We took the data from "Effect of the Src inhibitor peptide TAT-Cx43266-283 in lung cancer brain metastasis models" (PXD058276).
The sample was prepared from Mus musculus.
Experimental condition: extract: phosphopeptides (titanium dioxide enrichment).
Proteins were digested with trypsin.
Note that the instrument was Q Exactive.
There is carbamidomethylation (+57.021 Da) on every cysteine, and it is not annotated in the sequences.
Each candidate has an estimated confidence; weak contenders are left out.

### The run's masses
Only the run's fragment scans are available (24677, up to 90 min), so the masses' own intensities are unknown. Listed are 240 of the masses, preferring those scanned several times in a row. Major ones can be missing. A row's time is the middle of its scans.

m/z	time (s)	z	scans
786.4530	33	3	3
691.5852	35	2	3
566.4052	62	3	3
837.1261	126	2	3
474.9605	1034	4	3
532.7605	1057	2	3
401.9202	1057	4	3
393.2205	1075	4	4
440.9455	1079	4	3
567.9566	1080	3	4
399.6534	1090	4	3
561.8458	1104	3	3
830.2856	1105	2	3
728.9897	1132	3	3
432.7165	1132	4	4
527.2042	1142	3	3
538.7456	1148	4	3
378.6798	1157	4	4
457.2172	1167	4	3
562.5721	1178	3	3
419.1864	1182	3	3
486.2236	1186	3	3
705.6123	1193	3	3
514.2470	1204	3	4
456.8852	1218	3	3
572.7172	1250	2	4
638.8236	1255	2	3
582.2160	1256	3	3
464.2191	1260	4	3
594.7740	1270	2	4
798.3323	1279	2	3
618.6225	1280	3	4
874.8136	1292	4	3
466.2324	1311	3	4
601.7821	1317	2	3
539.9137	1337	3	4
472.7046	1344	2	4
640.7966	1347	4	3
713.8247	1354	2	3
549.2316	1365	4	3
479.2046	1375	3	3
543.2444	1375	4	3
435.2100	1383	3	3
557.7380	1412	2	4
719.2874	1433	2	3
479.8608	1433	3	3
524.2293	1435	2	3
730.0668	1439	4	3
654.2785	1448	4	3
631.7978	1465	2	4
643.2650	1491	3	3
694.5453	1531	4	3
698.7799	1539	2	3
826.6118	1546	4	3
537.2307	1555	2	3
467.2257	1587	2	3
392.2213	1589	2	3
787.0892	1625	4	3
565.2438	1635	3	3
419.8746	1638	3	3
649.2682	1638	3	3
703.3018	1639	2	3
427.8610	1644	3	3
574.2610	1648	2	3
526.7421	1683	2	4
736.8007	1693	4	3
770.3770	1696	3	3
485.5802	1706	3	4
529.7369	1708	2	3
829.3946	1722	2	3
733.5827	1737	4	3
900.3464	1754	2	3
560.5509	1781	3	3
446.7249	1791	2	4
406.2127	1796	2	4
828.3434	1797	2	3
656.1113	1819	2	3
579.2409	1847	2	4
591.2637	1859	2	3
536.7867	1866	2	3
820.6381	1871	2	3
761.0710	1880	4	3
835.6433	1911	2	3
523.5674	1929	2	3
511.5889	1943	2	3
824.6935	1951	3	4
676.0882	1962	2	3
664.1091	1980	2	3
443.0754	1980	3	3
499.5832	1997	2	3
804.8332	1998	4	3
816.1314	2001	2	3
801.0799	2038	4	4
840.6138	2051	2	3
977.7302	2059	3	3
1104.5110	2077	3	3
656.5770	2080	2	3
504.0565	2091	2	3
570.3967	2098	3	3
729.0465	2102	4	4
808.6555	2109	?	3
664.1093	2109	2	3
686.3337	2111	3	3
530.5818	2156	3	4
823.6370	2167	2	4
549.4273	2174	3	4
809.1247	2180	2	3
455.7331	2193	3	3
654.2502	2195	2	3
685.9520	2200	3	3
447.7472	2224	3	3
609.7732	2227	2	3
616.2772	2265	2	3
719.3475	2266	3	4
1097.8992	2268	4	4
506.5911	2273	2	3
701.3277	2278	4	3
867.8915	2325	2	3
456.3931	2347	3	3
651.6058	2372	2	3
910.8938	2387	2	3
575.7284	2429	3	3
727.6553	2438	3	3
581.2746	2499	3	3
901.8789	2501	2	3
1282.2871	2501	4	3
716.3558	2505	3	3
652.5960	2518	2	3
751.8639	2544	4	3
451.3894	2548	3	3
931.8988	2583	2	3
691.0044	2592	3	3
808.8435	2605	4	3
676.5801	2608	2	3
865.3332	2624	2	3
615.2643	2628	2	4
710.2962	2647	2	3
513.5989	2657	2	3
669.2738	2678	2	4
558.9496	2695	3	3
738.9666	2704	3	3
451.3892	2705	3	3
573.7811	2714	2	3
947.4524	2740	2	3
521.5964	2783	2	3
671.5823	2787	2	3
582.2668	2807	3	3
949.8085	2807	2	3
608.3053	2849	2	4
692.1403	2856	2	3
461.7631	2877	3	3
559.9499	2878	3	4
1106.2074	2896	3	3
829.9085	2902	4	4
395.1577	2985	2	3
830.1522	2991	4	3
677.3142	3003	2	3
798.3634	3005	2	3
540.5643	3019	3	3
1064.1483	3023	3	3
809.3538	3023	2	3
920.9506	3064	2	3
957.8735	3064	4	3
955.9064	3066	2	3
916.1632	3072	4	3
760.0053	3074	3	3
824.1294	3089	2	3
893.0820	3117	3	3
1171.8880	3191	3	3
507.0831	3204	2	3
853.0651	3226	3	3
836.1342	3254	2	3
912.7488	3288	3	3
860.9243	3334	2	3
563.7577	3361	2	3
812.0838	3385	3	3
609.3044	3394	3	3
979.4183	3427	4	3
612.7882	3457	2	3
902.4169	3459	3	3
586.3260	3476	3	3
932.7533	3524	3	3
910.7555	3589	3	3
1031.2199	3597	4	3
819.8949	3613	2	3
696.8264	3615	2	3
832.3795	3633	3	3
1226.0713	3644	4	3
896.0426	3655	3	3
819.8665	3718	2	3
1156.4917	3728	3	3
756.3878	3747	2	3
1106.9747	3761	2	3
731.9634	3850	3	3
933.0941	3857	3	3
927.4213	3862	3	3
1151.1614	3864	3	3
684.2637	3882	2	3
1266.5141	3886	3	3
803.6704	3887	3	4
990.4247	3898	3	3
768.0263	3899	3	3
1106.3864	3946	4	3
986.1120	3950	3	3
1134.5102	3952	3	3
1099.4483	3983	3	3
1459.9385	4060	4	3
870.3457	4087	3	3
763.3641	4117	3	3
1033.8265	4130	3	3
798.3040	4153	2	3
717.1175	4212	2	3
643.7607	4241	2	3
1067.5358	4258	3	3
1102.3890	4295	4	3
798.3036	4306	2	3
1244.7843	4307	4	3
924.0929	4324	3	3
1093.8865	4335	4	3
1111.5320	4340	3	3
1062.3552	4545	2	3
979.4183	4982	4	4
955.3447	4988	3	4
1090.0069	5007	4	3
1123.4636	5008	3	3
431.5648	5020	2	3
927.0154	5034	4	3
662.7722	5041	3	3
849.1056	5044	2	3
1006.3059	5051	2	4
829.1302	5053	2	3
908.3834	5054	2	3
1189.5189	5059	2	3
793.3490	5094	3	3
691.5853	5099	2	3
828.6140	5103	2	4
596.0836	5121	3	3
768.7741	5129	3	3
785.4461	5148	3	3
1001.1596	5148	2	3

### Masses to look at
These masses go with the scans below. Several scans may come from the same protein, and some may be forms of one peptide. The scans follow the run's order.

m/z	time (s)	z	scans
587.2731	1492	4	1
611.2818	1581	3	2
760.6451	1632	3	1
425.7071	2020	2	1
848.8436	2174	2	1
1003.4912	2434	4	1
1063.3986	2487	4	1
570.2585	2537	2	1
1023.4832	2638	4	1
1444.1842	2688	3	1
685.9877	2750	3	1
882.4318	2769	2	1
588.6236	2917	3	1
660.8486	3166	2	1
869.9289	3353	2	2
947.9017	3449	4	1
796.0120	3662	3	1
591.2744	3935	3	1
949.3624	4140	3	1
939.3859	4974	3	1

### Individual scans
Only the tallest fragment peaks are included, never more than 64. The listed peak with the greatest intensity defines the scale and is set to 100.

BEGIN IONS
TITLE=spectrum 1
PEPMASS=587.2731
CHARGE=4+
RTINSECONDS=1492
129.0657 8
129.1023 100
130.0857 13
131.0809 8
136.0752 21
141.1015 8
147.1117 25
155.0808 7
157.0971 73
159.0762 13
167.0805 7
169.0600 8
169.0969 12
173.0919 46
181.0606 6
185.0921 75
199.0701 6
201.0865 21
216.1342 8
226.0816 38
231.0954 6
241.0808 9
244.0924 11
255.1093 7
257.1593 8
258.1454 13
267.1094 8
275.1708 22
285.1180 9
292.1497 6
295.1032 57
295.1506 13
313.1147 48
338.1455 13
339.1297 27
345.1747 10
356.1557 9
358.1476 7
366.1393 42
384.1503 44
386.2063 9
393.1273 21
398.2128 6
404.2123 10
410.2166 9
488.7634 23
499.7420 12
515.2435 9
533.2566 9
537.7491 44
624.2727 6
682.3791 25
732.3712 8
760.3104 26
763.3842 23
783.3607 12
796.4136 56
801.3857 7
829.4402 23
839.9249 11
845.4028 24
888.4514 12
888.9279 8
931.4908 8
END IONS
Suggested sequence: ENSAAPSPGRPQSAS[Phospho]PAKEEQK
Confidence: 0.70
Lower-ranked matches: ENSAAPSPGRPQS[Phospho]ASPAKEEQK (0.20)
The doubt is over which residue is modified.
Explained peaks under the best match:
129.1023  y1-H2O
130.0857  y1-NH3
147.1117  y1
226.0816  b2-H2O
244.0924  b2
257.1593  y2-H2O
258.1454  y2-NH3
275.1708  y2
313.1147  b3-H2O
384.1503  b4-H2O
386.2063  y3-H2O
398.2128  int(SPGR)
404.2123  y3
515.2435  y4-H2O
533.2566  y4
796.4136  y15-H3PO4 2+
829.4402  y7
839.9249  y16-H3PO4 2+
845.4028  y15 2+
888.4514  y17-H3PO4 2+
888.9279  y16 2+

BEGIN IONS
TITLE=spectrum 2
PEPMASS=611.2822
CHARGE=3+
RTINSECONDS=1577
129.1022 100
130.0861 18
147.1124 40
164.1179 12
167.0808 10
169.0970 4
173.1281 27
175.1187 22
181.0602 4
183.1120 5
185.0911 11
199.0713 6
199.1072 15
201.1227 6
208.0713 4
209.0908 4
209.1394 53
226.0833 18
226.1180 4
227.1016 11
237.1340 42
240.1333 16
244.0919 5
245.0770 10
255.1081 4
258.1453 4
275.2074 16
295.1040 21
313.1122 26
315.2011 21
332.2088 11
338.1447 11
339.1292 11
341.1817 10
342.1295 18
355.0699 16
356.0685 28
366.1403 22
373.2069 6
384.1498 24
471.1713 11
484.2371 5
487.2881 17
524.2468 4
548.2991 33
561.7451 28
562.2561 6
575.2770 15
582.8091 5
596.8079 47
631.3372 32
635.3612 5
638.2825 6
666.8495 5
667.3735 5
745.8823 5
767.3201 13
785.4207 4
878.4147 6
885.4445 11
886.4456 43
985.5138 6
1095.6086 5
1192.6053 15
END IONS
Suggested sequence: ENSAAPS[Phospho]PGRPQSASPAK
Confidence: 0.85
Explained peaks:
129.1022  y1-H2O
130.0861  y1-NH3
147.1124  y1
201.1227  y2-NH3
226.0833  b2-H2O
240.1333  int(AAP)
244.0919  b2
313.1122  b3-H2O
315.2011  y3
384.1498  b4-H2O
548.2991  y11 2+
582.8091  y12-H3PO4 2+
631.3372  y13-H3PO4 2+
666.8495  y14-H3PO4 2+
745.8823  y16-H3PO4 2+
785.4207  y8
1095.6086  y11

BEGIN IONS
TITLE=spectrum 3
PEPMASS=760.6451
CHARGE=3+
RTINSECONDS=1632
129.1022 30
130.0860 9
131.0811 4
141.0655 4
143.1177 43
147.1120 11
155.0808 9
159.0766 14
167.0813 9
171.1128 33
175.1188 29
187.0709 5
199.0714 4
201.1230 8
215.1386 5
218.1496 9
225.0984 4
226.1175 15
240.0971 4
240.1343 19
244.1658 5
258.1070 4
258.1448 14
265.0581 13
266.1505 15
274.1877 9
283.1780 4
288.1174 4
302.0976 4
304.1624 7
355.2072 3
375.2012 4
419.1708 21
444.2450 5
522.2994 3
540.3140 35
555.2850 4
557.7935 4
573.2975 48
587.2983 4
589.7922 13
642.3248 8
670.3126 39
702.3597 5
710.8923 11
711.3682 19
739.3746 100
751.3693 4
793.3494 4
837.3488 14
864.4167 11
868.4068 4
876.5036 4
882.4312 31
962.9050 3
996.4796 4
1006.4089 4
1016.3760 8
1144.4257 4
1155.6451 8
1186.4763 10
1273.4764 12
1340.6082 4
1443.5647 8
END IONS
Suggested sequence: VASAESCHSEQQEPS[Phospho]PTAER
Confidence: 0.99
Explained peaks:
131.0811  int(AS-CO)
141.0655  int(AS-H2O)
143.1177  a2
159.0766  int(AS)
171.1128  b2
175.1188  y1
225.0984  int(HS)
240.0971  int(EQ-H2O)
240.1343  b3-H2O
258.1070  int(EQ)
258.1448  b3
265.0581  int(PS[Phospho])
288.1174  int(SAE)
304.1624  y2
375.2012  y3
555.2850  y5-H2O
573.2975  y5
642.3248  y6-H3PO4
739.3746  y7-H3PO4
837.3488  y7
868.4068  y8-H3PO4
962.9050  y17-H3PO4 2+
996.4796  y9-H3PO4
1186.4763  b11
1340.6082  y12-H3PO4

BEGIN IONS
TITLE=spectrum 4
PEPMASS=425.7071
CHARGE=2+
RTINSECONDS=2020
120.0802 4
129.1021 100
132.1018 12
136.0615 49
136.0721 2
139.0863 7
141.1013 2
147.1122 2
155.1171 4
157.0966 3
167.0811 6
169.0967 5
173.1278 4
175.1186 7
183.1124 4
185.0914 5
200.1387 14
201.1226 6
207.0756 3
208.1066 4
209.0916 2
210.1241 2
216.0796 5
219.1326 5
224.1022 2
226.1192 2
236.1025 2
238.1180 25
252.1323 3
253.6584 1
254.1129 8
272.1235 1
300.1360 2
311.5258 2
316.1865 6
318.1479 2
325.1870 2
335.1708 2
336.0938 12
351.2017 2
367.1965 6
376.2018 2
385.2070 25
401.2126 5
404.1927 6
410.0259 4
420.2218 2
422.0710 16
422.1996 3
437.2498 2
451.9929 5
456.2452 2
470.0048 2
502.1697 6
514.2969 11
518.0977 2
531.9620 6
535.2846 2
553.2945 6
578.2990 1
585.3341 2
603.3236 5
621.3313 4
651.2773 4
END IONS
Suggested sequence: AKPAS[Phospho]PSL
Confidence: 0.98
Explained peaks:
132.1018  y1
183.1124  b2-NH3
200.1387  b2
201.1226  y2-H2O
219.1326  y2
316.1865  y3
336.0938  int(PAS[Phospho])
351.2017  b4-NH3
385.2070  y4-H3PO4
437.2498  b5-H3PO4
456.2452  y5-H3PO4
553.2945  y6-H3PO4
621.3313  b7-H3PO4
651.2773  y6

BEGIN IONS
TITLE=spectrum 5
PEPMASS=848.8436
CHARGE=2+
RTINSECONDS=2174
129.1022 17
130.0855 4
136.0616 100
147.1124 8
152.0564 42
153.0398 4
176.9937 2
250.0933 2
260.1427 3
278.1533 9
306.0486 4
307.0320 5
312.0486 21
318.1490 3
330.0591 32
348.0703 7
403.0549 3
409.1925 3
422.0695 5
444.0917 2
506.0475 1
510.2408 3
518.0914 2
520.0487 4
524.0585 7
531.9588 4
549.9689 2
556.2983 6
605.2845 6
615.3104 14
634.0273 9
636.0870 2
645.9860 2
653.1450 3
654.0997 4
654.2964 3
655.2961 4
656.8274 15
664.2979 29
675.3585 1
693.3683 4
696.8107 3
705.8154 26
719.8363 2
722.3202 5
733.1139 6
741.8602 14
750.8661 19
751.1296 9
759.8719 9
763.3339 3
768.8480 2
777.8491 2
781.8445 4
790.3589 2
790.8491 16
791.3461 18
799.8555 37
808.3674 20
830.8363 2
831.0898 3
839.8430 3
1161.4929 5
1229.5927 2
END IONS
Suggested sequence: TST[Phospho]PVRS[Phospho]PGGSTMMK
Confidence: 0.90
Explained peaks:
129.1022  y1-H2O
130.0855  y1-NH3
147.1124  y1
260.1427  y2-H2O
278.1533  y2
409.1925  y3
510.2408  y4
615.3104  y12-H3PO4 2+
654.2964  y6
655.2961  y12-H2O 2+
664.2979  y12 2+
705.8154  y13-H3PO4 2+
722.3202  b6
790.3589  y8-H2O
791.3461  b7-H3PO4
799.8555  parent-H3PO4 2+
808.3674  y8
839.8430  parent-H2O 2+

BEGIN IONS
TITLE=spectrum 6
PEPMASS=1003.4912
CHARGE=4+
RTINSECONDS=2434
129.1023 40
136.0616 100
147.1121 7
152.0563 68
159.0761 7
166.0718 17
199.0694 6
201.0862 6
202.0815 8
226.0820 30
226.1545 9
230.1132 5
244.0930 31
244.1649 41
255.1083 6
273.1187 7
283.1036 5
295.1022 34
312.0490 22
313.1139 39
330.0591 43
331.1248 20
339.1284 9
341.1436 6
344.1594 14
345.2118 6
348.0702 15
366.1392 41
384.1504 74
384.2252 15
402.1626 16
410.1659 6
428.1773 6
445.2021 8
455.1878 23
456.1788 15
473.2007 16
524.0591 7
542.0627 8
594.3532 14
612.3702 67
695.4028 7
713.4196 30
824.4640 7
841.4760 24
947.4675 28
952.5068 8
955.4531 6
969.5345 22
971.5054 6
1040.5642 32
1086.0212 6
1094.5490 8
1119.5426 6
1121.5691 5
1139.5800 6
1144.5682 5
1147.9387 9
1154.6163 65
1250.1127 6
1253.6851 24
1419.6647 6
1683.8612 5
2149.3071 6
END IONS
Suggested sequence: ENSAAPSPGRPQSAS[Phospho]PAKEEQKSETLVNAQQTPLGTPK
Confidence: 0.35
Lower-ranked matches: ENSAAPS[Phospho]PGRPQSASPAKEEQKSETLVNAQQTPLGTPK (0.35); ENSAAPSPGRPQS[Phospho]ASPAKEEQKSETLVNAQQTPLGTPK (0.15)
The doubt is over which residue is modified.
Explained peaks under the best match:
129.1023  y1-H2O
147.1121  y1
159.0761  int(SA)
202.0815  int(NS)
226.0820  b2-H2O
226.1545  y2-H2O
230.1132  int(QT)
244.0930  b2
244.1649  y2
255.1083  int(NSA-H2O)
273.1187  int(NSA)
313.1139  b3-H2O
331.1248  b3
345.2118  y3
384.1504  b4-H2O
384.2252  y4-H2O
402.1626  b4
445.2021  a5
455.1878  b5-H2O
456.1788  b5-NH3
473.2007  b5
594.3532  y6-H2O
612.3702  y6
695.4028  y7-H2O
713.4196  y7
841.4760  y8
952.5068  y9-NH3
969.5345  y9
1040.5642  y10
1154.6163  y11
1253.6851  y12
1419.6647  b15-H3PO4

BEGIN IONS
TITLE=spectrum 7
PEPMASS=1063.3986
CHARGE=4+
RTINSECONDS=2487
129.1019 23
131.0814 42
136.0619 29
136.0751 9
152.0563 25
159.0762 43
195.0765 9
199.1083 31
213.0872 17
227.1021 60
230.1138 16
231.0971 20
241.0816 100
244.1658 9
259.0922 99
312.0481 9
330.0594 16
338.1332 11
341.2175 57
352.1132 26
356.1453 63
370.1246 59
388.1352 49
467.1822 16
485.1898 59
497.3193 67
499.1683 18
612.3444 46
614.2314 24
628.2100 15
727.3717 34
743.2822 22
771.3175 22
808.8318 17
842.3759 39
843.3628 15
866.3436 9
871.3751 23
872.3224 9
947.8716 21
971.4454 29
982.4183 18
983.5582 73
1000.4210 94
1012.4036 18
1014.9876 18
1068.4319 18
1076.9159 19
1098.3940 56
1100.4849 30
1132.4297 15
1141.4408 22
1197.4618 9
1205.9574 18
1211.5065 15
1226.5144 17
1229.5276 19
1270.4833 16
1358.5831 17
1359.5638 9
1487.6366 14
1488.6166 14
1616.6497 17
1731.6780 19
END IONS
Suggested sequence: SAAGS[Phospho]EKEEEPEEEEEEEEEYDEEEEEEDDDRPPK
Confidence: 0.99
Explained peaks:
129.1019  y1-H2O
131.0814  a2
136.0751  immonium Y
159.0762  b2
199.1083  int(EP-CO)
227.1021  int(EP)
230.1138  b3
231.0971  int(EE-CO)
241.0816  int(EE-H2O)
244.1658  y2
259.0922  int(EE)
341.2175  y3
356.1453  b7 2+
370.1246  int(EEE-H2O)
388.1352  int(EEE)
485.1898  b9 2+
497.3193  y4
612.3444  y5
614.2314  int(PEEEE)
727.3717  y6
808.8318  y13 2+
866.3436  y14 2+
871.3751  b9-H3PO4
947.8716  y15 2+
971.4454  y8
1000.4210  b10-H3PO4
1012.4036  y16 2+
1076.9159  y17 2+
1098.3940  b10
1100.4849  y9
1132.4297  y18-H2O 2+
1141.4408  y18 2+
1197.4618  y19-NH3 2+
1205.9574  y19 2+
1211.5065  y10-H2O
1226.5144  b12-H3PO4
1229.5276  y10
1270.4833  y20 2+
1358.5831  y11
1616.6497  y13
1731.6780  y14

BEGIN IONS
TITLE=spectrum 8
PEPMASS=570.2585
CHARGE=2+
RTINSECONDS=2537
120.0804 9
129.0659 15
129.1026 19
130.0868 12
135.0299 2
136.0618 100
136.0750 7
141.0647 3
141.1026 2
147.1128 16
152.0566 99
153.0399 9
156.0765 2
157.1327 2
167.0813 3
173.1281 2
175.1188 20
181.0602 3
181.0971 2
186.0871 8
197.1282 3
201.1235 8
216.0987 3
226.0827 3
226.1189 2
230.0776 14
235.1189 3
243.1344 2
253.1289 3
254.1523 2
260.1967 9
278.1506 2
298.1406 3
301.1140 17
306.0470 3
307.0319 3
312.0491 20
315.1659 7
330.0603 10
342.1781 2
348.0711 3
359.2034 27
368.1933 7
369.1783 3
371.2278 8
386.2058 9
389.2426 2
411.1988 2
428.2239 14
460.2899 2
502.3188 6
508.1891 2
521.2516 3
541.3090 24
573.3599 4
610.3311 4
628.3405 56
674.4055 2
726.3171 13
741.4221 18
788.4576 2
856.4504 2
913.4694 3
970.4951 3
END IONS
Suggested sequence: AGGDLSLS[Phospho]PSR
Confidence: 0.99
Explained peaks:
129.0659  b2
175.1188  y1
186.0871  b3
230.0776  int(GGD)
301.1140  b4
342.1781  y3-NH3
359.2034  y3
411.1988  y7-H2O 2+
428.2239  y4-H3PO4
508.1891  y4-H2O
541.3090  y5-H3PO4
628.3405  y6-H3PO4
726.3171  y6
741.4221  y7-H3PO4
856.4504  y8-H3PO4
913.4694  y9-H3PO4
970.4951  y10-H3PO4

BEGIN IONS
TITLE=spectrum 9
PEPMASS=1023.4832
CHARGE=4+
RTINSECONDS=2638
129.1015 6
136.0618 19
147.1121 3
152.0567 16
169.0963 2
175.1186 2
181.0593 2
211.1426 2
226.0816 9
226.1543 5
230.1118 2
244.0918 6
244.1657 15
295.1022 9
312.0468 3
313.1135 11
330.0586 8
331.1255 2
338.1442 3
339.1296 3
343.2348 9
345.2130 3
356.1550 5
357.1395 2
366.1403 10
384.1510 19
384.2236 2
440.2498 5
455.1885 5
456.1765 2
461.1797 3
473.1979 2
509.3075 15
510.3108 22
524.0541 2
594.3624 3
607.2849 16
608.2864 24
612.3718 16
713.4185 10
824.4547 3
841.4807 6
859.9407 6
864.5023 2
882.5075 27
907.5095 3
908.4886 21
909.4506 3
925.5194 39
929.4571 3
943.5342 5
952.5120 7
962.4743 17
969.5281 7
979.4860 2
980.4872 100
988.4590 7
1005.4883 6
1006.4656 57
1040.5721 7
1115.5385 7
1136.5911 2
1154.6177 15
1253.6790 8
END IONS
Suggested sequence: ENSAAPS[Phospho]PGRPQSAS[Phospho]PAKEEQKSETLVNAQQTPLGTPK
Confidence: 0.25
Lower-ranked matches: ENSAAPS[Phospho]PGRPQSASPAKEEQKS[Phospho]ETLVNAQQTPLGTPK (0.20); ENSAAPSPGRPQSAS[Phospho]PAKEEQKS[Phospho]ETLVNAQQTPLGTPK (0.15); ENSAAPS[Phospho]PGRPQSASPAKEEQKSET[Phospho]LVNAQQTPLGTPK (0.05)
The doubt is over which residue is modified.
Explained peaks under the best match:
129.1015  y1-H2O
147.1121  y1
226.0816  b2-H2O
226.1543  y2-H2O
230.1118  int(SAA)
244.0918  b2
244.1657  y2
313.1135  b3-H2O
331.1255  b3
345.2130  y3
384.1510  b4-H2O
384.2236  y4-H2O
440.2498  int(QTPL)
455.1885  b5-H2O
456.1765  b5-NH3
473.1979  b5
594.3624  y6-H2O
612.3718  y6
713.4185  y7
824.4547  y8-NH3
841.4807  y8
952.5120  y9-NH3
969.5281  y9
1040.5721  y10
1136.5911  y11-H2O
1154.6177  y11
1253.6790  y12

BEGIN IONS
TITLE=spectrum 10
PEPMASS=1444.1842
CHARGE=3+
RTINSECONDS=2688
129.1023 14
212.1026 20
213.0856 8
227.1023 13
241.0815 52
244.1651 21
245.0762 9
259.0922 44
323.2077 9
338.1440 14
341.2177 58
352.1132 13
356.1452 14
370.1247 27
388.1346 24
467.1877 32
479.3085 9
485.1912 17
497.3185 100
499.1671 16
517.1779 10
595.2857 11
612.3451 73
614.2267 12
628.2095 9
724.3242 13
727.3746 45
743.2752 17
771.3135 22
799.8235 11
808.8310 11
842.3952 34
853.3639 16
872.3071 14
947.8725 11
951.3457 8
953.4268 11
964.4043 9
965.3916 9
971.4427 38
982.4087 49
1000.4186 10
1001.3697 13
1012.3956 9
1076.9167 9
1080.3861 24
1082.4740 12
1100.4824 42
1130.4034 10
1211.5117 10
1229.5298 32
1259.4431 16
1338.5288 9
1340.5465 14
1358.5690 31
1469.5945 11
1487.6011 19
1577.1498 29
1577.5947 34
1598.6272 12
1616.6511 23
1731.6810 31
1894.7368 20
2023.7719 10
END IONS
Relative to scan 7, the neutral mass is about 79.97 Da heavier. The peaks in common include that scan's y10, y11, y13, y13 2+, y14, y15 2+, y16 2+ and y17 2+.
Suggested sequence: S[Phospho]AAGS[Phospho]EKEEEPEEEEEEEEEYDEEEEEEDDDRPPK
Confidence: 0.99
Explained peaks:
129.1023  y1-H2O
212.1026  b3-H3PO4
227.1023  int(EP)
241.0815  int(EE-H2O)
244.1651  y2
245.0762  int(DE)
259.0922  int(EE)
323.2077  y3-H2O
341.2177  y3
356.1452  int(EEP)
370.1247  int(EEE-H2O)
388.1346  int(EEE)
479.3085  y4-H2O
497.3185  y4
517.1779  int(EEEE)
612.3451  y5
614.2267  int(PEEEE)
727.3746  y6
743.2752  int(PEEEEE)
799.8235  y13-H2O 2+
808.8310  y13 2+
842.3952  y7
947.8725  y15 2+
951.3457  b9-H3PO4
953.4268  y8-H2O
971.4427  y8
1012.3956  y16 2+
1076.9167  y17 2+
1080.3861  b10-H3PO4
1082.4740  y9-H2O
1100.4824  y9
1211.5117  y10-H2O
1229.5298  y10
1340.5465  y11-H2O
1358.5690  y11
1469.5945  y12-H2O
1487.6011  y12
1616.6511  y13
1731.6810  y14
1894.7368  y15
2023.7719  y16

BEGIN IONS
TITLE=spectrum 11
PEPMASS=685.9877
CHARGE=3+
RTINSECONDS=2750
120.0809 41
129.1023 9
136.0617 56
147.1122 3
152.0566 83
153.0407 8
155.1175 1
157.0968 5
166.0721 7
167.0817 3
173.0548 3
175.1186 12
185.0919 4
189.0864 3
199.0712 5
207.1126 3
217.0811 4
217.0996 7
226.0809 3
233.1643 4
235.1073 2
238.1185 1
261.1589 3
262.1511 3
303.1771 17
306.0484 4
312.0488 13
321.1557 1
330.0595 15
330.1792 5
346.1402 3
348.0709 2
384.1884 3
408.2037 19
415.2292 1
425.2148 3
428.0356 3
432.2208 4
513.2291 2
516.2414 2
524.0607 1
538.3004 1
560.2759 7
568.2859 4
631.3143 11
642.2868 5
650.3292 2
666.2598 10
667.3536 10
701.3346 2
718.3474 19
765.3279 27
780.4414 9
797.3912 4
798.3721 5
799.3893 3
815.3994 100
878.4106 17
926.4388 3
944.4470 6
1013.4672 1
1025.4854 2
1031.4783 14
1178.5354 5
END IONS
Suggested sequence: KNS[Phospho]GAGAVLFSEPSAQEQR
Confidence: 0.99
Explained peaks:
120.0809  immonium F
157.0968  int(PS-CO)
167.0817  int(PS-H2O)
175.1186  y1
185.0919  int(PS)
189.0864  int(SE-CO)
199.0712  int(SE-H2O)
207.1126  int(FS-CO)
217.0811  int(SE)
233.1643  int(LF-CO)
235.1073  int(FS)
261.1589  int(LF)
303.1771  y2
384.1884  int(PSAQ)
408.2037  y7 2+
432.2208  y3
513.2291  int(PSAQE)
516.2414  y9 2+
560.2759  y4
568.2859  b7-H3PO4
631.3143  y5
666.2598  b7
667.3536  b8-H3PO4
718.3474  y6
765.3279  b8
780.4414  b9-H3PO4
797.3912  y7-H2O
798.3721  y7-NH3
815.3994  y7
878.4106  b9
926.4388  y8-H2O
944.4470  y8
1013.4672  y9-H2O
1025.4854  b10
1031.4783  y9
1178.5354  y10

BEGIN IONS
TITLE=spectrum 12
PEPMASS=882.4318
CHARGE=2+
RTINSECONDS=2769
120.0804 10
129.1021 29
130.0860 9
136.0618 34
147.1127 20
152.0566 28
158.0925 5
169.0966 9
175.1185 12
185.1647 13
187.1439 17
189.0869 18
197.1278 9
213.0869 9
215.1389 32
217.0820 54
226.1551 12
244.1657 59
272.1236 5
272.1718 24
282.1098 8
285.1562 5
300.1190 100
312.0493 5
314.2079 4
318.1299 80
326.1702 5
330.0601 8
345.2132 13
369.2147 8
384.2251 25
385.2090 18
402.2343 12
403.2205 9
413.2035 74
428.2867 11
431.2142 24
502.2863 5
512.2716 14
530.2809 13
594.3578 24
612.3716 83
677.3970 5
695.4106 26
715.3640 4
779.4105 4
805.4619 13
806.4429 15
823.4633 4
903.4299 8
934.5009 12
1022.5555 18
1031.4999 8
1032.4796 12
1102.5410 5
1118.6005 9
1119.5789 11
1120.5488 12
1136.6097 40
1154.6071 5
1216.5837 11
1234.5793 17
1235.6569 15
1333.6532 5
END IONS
Suggested sequence: SETLVNAQQT[Phospho]PLGTPK
Confidence: 0.99
Explained peaks:
129.1021  y1-H2O
130.0860  y1-NH3
147.1127  y1
187.1439  int(TL-CO)
189.0869  a2
197.1278  int(TL-H2O)
215.1389  int(TL)
217.0820  b2
226.1551  y2-H2O
244.1657  y2
285.1562  int(VNA)
300.1190  b3-H2O
314.2079  int(TLV)
318.1299  b3
345.2132  y3
369.2147  int(PLGT)
384.2251  y4-H2O
385.2090  y4-NH3
402.2343  y4
403.2205  a4
413.2035  b4-H2O
431.2142  b4
502.2863  a5
512.2716  b5-H2O
530.2809  b5
594.3578  y6-H2O
612.3716  y6
695.4106  y7-H3PO4
715.3640  b7
823.4633  y8-H3PO4
903.4299  y8-H2O
1022.5555  y10-H3PO4
1031.4999  y9-H2O
1032.4796  y9-NH3
1120.5488  y10
1136.6097  y11-H3PO4
1216.5837  y11-H2O
1234.5793  y11
1333.6532  y12

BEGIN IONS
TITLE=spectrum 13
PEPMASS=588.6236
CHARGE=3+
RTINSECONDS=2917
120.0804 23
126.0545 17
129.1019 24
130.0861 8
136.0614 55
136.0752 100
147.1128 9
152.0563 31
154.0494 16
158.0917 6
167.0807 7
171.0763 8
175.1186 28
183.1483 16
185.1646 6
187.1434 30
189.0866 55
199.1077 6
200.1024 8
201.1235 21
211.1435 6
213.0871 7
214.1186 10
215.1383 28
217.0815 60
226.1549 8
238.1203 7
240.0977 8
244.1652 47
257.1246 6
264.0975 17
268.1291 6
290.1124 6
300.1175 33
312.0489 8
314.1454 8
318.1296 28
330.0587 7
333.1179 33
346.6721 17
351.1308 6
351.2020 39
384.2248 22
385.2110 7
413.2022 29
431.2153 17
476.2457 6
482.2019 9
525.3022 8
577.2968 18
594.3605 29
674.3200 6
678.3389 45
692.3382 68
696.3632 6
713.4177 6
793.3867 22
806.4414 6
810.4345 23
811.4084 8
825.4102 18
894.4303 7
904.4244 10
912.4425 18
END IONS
Same neutral mass as scan 12, at another charge, but 2 min later. A modification may sit on another residue here, which would move the fragments between the two sites. Recurring here: that scan's b2, b3, b4, y1 and y2.
Suggested sequence: SETLVNAQQTPLGT[Phospho]PK
Confidence: 0.99
Explained peaks:
129.1019  y1-H2O
130.0861  y1-NH3
147.1128  y1
189.0866  a2
217.0815  b2
226.1549  y2-H2O
244.1652  y2
300.1175  b3-H2O
314.1454  int(NAQ)
318.1296  b3
346.6721  y6 2+
384.2248  y4-H3PO4
413.2022  b4-H2O
431.2153  b4
482.2019  y4
594.3605  y6-H3PO4
692.3382  y6
793.3867  y7
825.4102  b8-H2O
904.4244  y8-NH3

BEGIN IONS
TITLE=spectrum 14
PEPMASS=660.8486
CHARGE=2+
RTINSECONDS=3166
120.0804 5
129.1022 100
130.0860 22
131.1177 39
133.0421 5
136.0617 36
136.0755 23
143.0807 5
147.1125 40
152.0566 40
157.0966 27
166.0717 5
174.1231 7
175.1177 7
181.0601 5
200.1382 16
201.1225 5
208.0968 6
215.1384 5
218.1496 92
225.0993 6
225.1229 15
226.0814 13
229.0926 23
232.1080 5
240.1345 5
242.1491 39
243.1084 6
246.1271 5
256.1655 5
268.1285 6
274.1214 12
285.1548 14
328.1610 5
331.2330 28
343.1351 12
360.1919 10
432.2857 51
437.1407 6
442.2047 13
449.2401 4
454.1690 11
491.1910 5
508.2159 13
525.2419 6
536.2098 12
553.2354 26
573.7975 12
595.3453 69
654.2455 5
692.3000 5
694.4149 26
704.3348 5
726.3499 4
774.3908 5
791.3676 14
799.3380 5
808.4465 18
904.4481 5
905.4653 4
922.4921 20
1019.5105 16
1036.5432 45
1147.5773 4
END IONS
Suggested sequence: unidentified

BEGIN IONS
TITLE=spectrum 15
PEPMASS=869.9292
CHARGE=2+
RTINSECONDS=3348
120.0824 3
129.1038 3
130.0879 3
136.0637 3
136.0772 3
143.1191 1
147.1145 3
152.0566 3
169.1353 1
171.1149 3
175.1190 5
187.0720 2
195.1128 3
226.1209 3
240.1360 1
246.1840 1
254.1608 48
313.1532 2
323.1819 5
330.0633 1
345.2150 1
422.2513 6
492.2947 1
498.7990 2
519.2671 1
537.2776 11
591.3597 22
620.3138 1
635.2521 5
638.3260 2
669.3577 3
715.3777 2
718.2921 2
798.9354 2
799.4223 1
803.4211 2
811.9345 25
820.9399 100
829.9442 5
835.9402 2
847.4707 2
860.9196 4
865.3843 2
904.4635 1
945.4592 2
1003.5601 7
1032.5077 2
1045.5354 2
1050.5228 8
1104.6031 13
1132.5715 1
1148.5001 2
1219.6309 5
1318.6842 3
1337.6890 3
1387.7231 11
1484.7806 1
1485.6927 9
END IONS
Suggested sequence: RPS[Phospho]VDTPVTDVGFLR
Confidence: 0.99
Explained peaks:
120.0824  immonium F
175.1190  y1
254.1608  b2
323.1819  b3-H3PO4
422.2513  b4-H3PO4
492.2947  y4
537.2776  b5-H3PO4
591.3597  y5
635.2521  b5
638.3260  b6-H3PO4
718.2921  b6-H2O
820.9399  parent-H3PO4 2+
860.9196  parent-H2O 2+
1003.5601  y9
1050.5228  b10-H3PO4
1104.6031  y10
1148.5001  b10
1219.6309  y11
1318.6842  y12
1387.7231  y13-H3PO4
1484.7806  y14-H3PO4
1485.6927  y13

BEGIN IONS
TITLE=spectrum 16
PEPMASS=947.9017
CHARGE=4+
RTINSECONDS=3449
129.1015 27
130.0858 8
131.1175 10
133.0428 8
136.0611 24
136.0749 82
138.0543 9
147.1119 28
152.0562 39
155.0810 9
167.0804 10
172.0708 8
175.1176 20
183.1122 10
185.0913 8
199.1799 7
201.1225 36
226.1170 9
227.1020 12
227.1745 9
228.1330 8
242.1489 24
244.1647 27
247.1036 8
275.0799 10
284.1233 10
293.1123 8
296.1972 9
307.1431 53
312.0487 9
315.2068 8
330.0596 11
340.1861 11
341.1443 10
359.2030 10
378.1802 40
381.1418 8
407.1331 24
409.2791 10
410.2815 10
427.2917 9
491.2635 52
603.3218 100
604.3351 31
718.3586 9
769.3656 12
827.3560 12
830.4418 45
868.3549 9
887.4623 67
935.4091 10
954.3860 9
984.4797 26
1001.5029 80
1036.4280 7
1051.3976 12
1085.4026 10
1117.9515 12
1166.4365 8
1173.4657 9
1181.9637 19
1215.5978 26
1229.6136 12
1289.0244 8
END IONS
Suggested sequence: [Gln->pyro-Glu]-QT[Phospho]SLDNEKDRDSHEDGDYYEVDINGPEILACK
Confidence: 0.35
Lower-ranked matches: [Gln->pyro-Glu]-QTS[Phospho]LDNEKDRDSHEDGDYYEVDINGPEILACK (0.30); [Gln->pyro-Glu]-QTSLDNEKDRDS[Phospho]HEDGDYYEVDINGPEILACK (0.20)
The doubt is over which residue is modified.
Explained peaks under the best match:
129.1015  y1-H2O
130.0858  y1-NH3
133.0428  immonium C(cam)
136.0749  immonium Y
147.1119  y1
155.0810  int(GP)
172.0708  int(NG)
183.1122  int(SL-H2O)
199.1799  int(IL-CO)
201.1225  int(SL)
227.1020  int(PE)
227.1745  int(IL)
228.1330  int(IN)
284.1233  int(GPE)
293.1123  int(YE)
307.1431  y2
340.1861  int(PEI)
378.1802  y3
491.2635  y4
830.4418  y7
868.3549  b15-H3PO4 2+
887.4623  y8
954.3860  b17-H3PO4 2+
984.4797  y9-NH3
1001.5029  y9
1166.4365  b19 2+
1181.9637  b20-H3PO4 2+
1229.6136  y11
1289.0244  b22-H3PO4 2+

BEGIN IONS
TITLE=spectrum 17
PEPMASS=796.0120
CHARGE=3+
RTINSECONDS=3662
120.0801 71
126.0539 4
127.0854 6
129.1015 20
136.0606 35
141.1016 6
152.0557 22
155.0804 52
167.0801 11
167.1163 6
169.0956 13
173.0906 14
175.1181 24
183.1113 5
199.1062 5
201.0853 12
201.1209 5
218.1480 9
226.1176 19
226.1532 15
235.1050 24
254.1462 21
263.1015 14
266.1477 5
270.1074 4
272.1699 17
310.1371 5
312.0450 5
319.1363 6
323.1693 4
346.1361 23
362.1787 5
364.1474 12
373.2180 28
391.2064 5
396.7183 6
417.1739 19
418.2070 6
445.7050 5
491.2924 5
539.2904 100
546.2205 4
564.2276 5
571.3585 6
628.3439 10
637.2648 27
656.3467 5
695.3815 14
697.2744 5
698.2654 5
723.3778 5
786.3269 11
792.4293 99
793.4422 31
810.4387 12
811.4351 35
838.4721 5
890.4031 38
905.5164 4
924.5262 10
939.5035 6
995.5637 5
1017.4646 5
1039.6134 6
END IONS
Suggested sequence: DFTAEPTENGSEAFPGVPS[Phospho]PTR
Confidence: 0.90
Explained peaks:
120.0801  immonium F
127.0854  int(PG-CO)
155.0804  int(PG)
173.0906  int(TA)
175.1181  y1
199.1062  int(PT)
201.0853  int(AE)
235.1050  a2
254.1462  int(PGV)
263.1015  b2
310.1371  y5-H2O 2+
319.1363  y5 2+
346.1361  b3-H2O
364.1474  b3
373.2180  y3
396.7183  y8-H3PO4 2+
417.1739  b4-H2O
445.7050  y8 2+
539.2904  y5-H3PO4
546.2205  b5-H2O
564.2276  b5
637.2648  y5
695.3815  y7-H3PO4
792.4293  y8-H3PO4
890.4031  y8
939.5035  y9-H3PO4

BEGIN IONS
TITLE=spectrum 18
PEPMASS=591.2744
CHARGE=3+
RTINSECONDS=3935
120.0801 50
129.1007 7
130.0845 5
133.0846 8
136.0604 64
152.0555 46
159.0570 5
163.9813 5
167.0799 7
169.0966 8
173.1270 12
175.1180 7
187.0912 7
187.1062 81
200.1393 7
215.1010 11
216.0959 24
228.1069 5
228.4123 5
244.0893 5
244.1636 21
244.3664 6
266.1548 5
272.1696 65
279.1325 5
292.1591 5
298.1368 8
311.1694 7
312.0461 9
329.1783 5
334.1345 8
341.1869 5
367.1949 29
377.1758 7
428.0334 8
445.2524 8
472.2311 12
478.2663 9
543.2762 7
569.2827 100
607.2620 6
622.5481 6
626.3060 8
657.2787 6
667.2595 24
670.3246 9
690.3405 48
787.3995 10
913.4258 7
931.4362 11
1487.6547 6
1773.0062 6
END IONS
Suggested sequence: DVTNLTVGGFTPMS[Phospho]PR
Confidence: 0.99
Explained peaks:
120.0801  immonium F
175.1180  y1
187.1062  a2
215.1010  b2
216.0959  int(TN)
272.1696  y2
298.1368  b3-H2O
311.1694  int(TNL-H2O)
329.1783  int(TNL)
334.1345  y5 2+
341.1869  y3-H3PO4
472.2311  y4-H3PO4
543.2762  b5
569.2827  y5-H3PO4
626.3060  b6-H2O
667.2595  y5
670.3246  y6-H3PO4
931.4362  y9-H3PO4

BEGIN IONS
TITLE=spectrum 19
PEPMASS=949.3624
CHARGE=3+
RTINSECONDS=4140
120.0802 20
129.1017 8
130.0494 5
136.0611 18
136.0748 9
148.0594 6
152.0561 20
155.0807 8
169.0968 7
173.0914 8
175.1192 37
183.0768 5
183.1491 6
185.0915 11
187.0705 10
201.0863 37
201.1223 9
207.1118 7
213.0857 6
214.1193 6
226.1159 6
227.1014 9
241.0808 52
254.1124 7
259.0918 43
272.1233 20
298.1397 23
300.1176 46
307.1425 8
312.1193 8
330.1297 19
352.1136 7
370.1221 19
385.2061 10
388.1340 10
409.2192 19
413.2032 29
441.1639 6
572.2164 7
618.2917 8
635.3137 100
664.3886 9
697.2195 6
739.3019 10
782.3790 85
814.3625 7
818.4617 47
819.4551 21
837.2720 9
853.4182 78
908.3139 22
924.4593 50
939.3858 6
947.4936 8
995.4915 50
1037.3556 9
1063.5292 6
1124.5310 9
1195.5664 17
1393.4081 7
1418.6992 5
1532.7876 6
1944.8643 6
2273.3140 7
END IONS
Suggested sequence: AQNS[Phospho]TDS[Phospho]AAEEEEEAEAAAFPEAYR
Confidence: 0.65
Lower-ranked matches: AQNST[Phospho]DS[Phospho]AAEEEEEAEAAAFPEAYR (0.20); AQNS[Phospho]T[Phospho]DSAAEEEEEAEAAAFPEAYR (0.10)
The doubt is over which residue is modified.
Explained peaks under the best match:
120.0802  immonium F
136.0748  immonium Y
173.0914  int(AE-CO)
175.1192  y1
183.0768  b2-NH3
201.0863  int(AE)
214.1193  int(AAA)
227.1014  int(PE)
241.0808  int(EE-H2O)
254.1124  int(AAE-H2O)
259.0918  int(EE)
272.1233  int(AAE)
298.1397  int(PEA)
312.1193  int(AEE-H2O)
330.1297  int(AEE)
370.1221  int(EEE-H2O)
388.1340  int(EEE)
409.2192  y3
618.2917  y5-NH3
635.3137  y5
697.2195  b6
782.3790  y6
837.2720  b8-H3PO4
853.4182  y7
908.3139  b9-H3PO4
924.4593  y8
995.4915  y9
1037.3556  b10-H3PO4
1124.5310  y10
1195.5664  y11
1393.4081  b12

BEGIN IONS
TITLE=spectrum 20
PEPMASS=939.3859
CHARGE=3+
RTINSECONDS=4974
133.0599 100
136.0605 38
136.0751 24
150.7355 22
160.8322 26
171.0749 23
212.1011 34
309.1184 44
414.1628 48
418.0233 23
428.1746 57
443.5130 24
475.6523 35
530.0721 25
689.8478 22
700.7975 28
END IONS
Suggested sequence: [Gln->pyro-Glu]-QSQTSSSDTPAS[Phospho]PVSSSTPNSDIMDIN
Confidence: 0.15
Lower-ranked matches: [Gln->pyro-Glu]-QSQTSSSDTPASPVSSST[Phospho]PNSDIMDIN (0.10); [Gln->pyro-Glu]-QSQTSSSDT[Phospho]PASPVSSSTPNSDIMDIN (0.10); [Gln->pyro-Glu]-QSQTSSSDTPASPVSSSTPNS[Phospho]DIMDIN (0.05)
The doubt is over which residue is modified.
Explained peaks under the best match:
133.0599  y1
171.0749  a2
309.1184  b3-H2O
414.1628  int(PNSD)
428.1746  b4

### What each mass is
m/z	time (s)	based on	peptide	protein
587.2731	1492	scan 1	ENSAAPSPGRPQSAS[Phospho]PAKEEQK (site uncertain)	Palm
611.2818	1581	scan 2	ENSAAPS[Phospho]PGRPQSASPAK	Palm
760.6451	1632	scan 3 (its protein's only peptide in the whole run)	VASAESCHSEQQEPS[Phospho]PTAER	Aagab (rests on one peptide)
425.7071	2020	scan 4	AKPAS[Phospho]PSL	Bicd2
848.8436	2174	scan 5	TST[Phospho]PVRS[Phospho]PGGSTMMK	Palm
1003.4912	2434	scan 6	ENSAAPSPGRPQSAS[Phospho]PAKEEQKSETLVNAQQTPLGTPK (site uncertain)	Palm
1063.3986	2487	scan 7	SAAGS[Phospho]EKEEEPEEEEEEEEEYDEEEEEEDDDRPPK	Supt5h
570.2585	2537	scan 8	AGGDLSLS[Phospho]PSR	Begain
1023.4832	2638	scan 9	ENSAAPS[Phospho]PGRPQSAS[Phospho]PAKEEQKSETLVNAQQTPLGTPK (only a guess)	Palm, if the peptide is right
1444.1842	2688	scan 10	S[Phospho]AAGS[Phospho]EKEEEPEEEEEEEEEYDEEEEEEDDDRPPK	Supt5h
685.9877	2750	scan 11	KNS[Phospho]GAGAVLFSEPSAQEQR	Nhsl1
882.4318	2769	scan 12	SETLVNAQQT[Phospho]PLGTPK	Palm
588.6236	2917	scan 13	SETLVNAQQTPLGT[Phospho]PK	Palm
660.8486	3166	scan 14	unassigned	-
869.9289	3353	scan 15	RPS[Phospho]VDTPVTDVGFLR	Begain
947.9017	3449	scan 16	[Gln->pyro-Glu]-QT[Phospho]SLDNEKDRDSHEDGDYYEVDINGPEILACK (site uncertain)	Bicd2
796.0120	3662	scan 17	DFTAEPTENGSEAFPGVPS[Phospho]PTR	Nhsl1
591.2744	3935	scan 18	DVTNLTVGGFTPMS[Phospho]PR	Supt5h
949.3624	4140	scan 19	AQNS[Phospho]TDS[Phospho]AAEEEEEAEAAAFPEAYR (site uncertain)	Begain
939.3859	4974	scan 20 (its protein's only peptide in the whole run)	[Gln->pyro-Glu]-QSQTSSSDTPAS[Phospho]PVSSSTPNSDIMDIN (only a guess)	Usp11, if the peptide is right (rests on one peptide)

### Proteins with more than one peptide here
- Scans 1, 2, 5, 6, 12 and 13: 5 peptides of Paralemmin-1 (Palm, Q9Z0P4). These scans cover residues 110-147 and 151-165 of its 383 residues. Scan 9 may belong here too.
- Scans 4 and 16: 2 peptides of Protein bicaudal D homolog 2 (Bicd2, Q921C5). These scans cover residues 409-440 and 813-820 of its 820 residues.
- Scans 7, 10 and 18: 2 peptides of Transcription elongation factor SPT5 (Supt5h, O55201). These scans cover residues 32-66 and 651-666 of its 1082 residues.
- Scans 8, 15 and 19: 3 peptides of Brain-enriched guanylate kinase-associated protein (Begain, Q68EF6). These scans cover residues 244-283 and 503-513 of its 600 residues.
- Scans 11 and 17: 2 peptides of NHS-like protein 1 (Nhsl1, Q8CAF4). These scans cover residues 1077-1095 and 1200-1221 of its 1587 residues.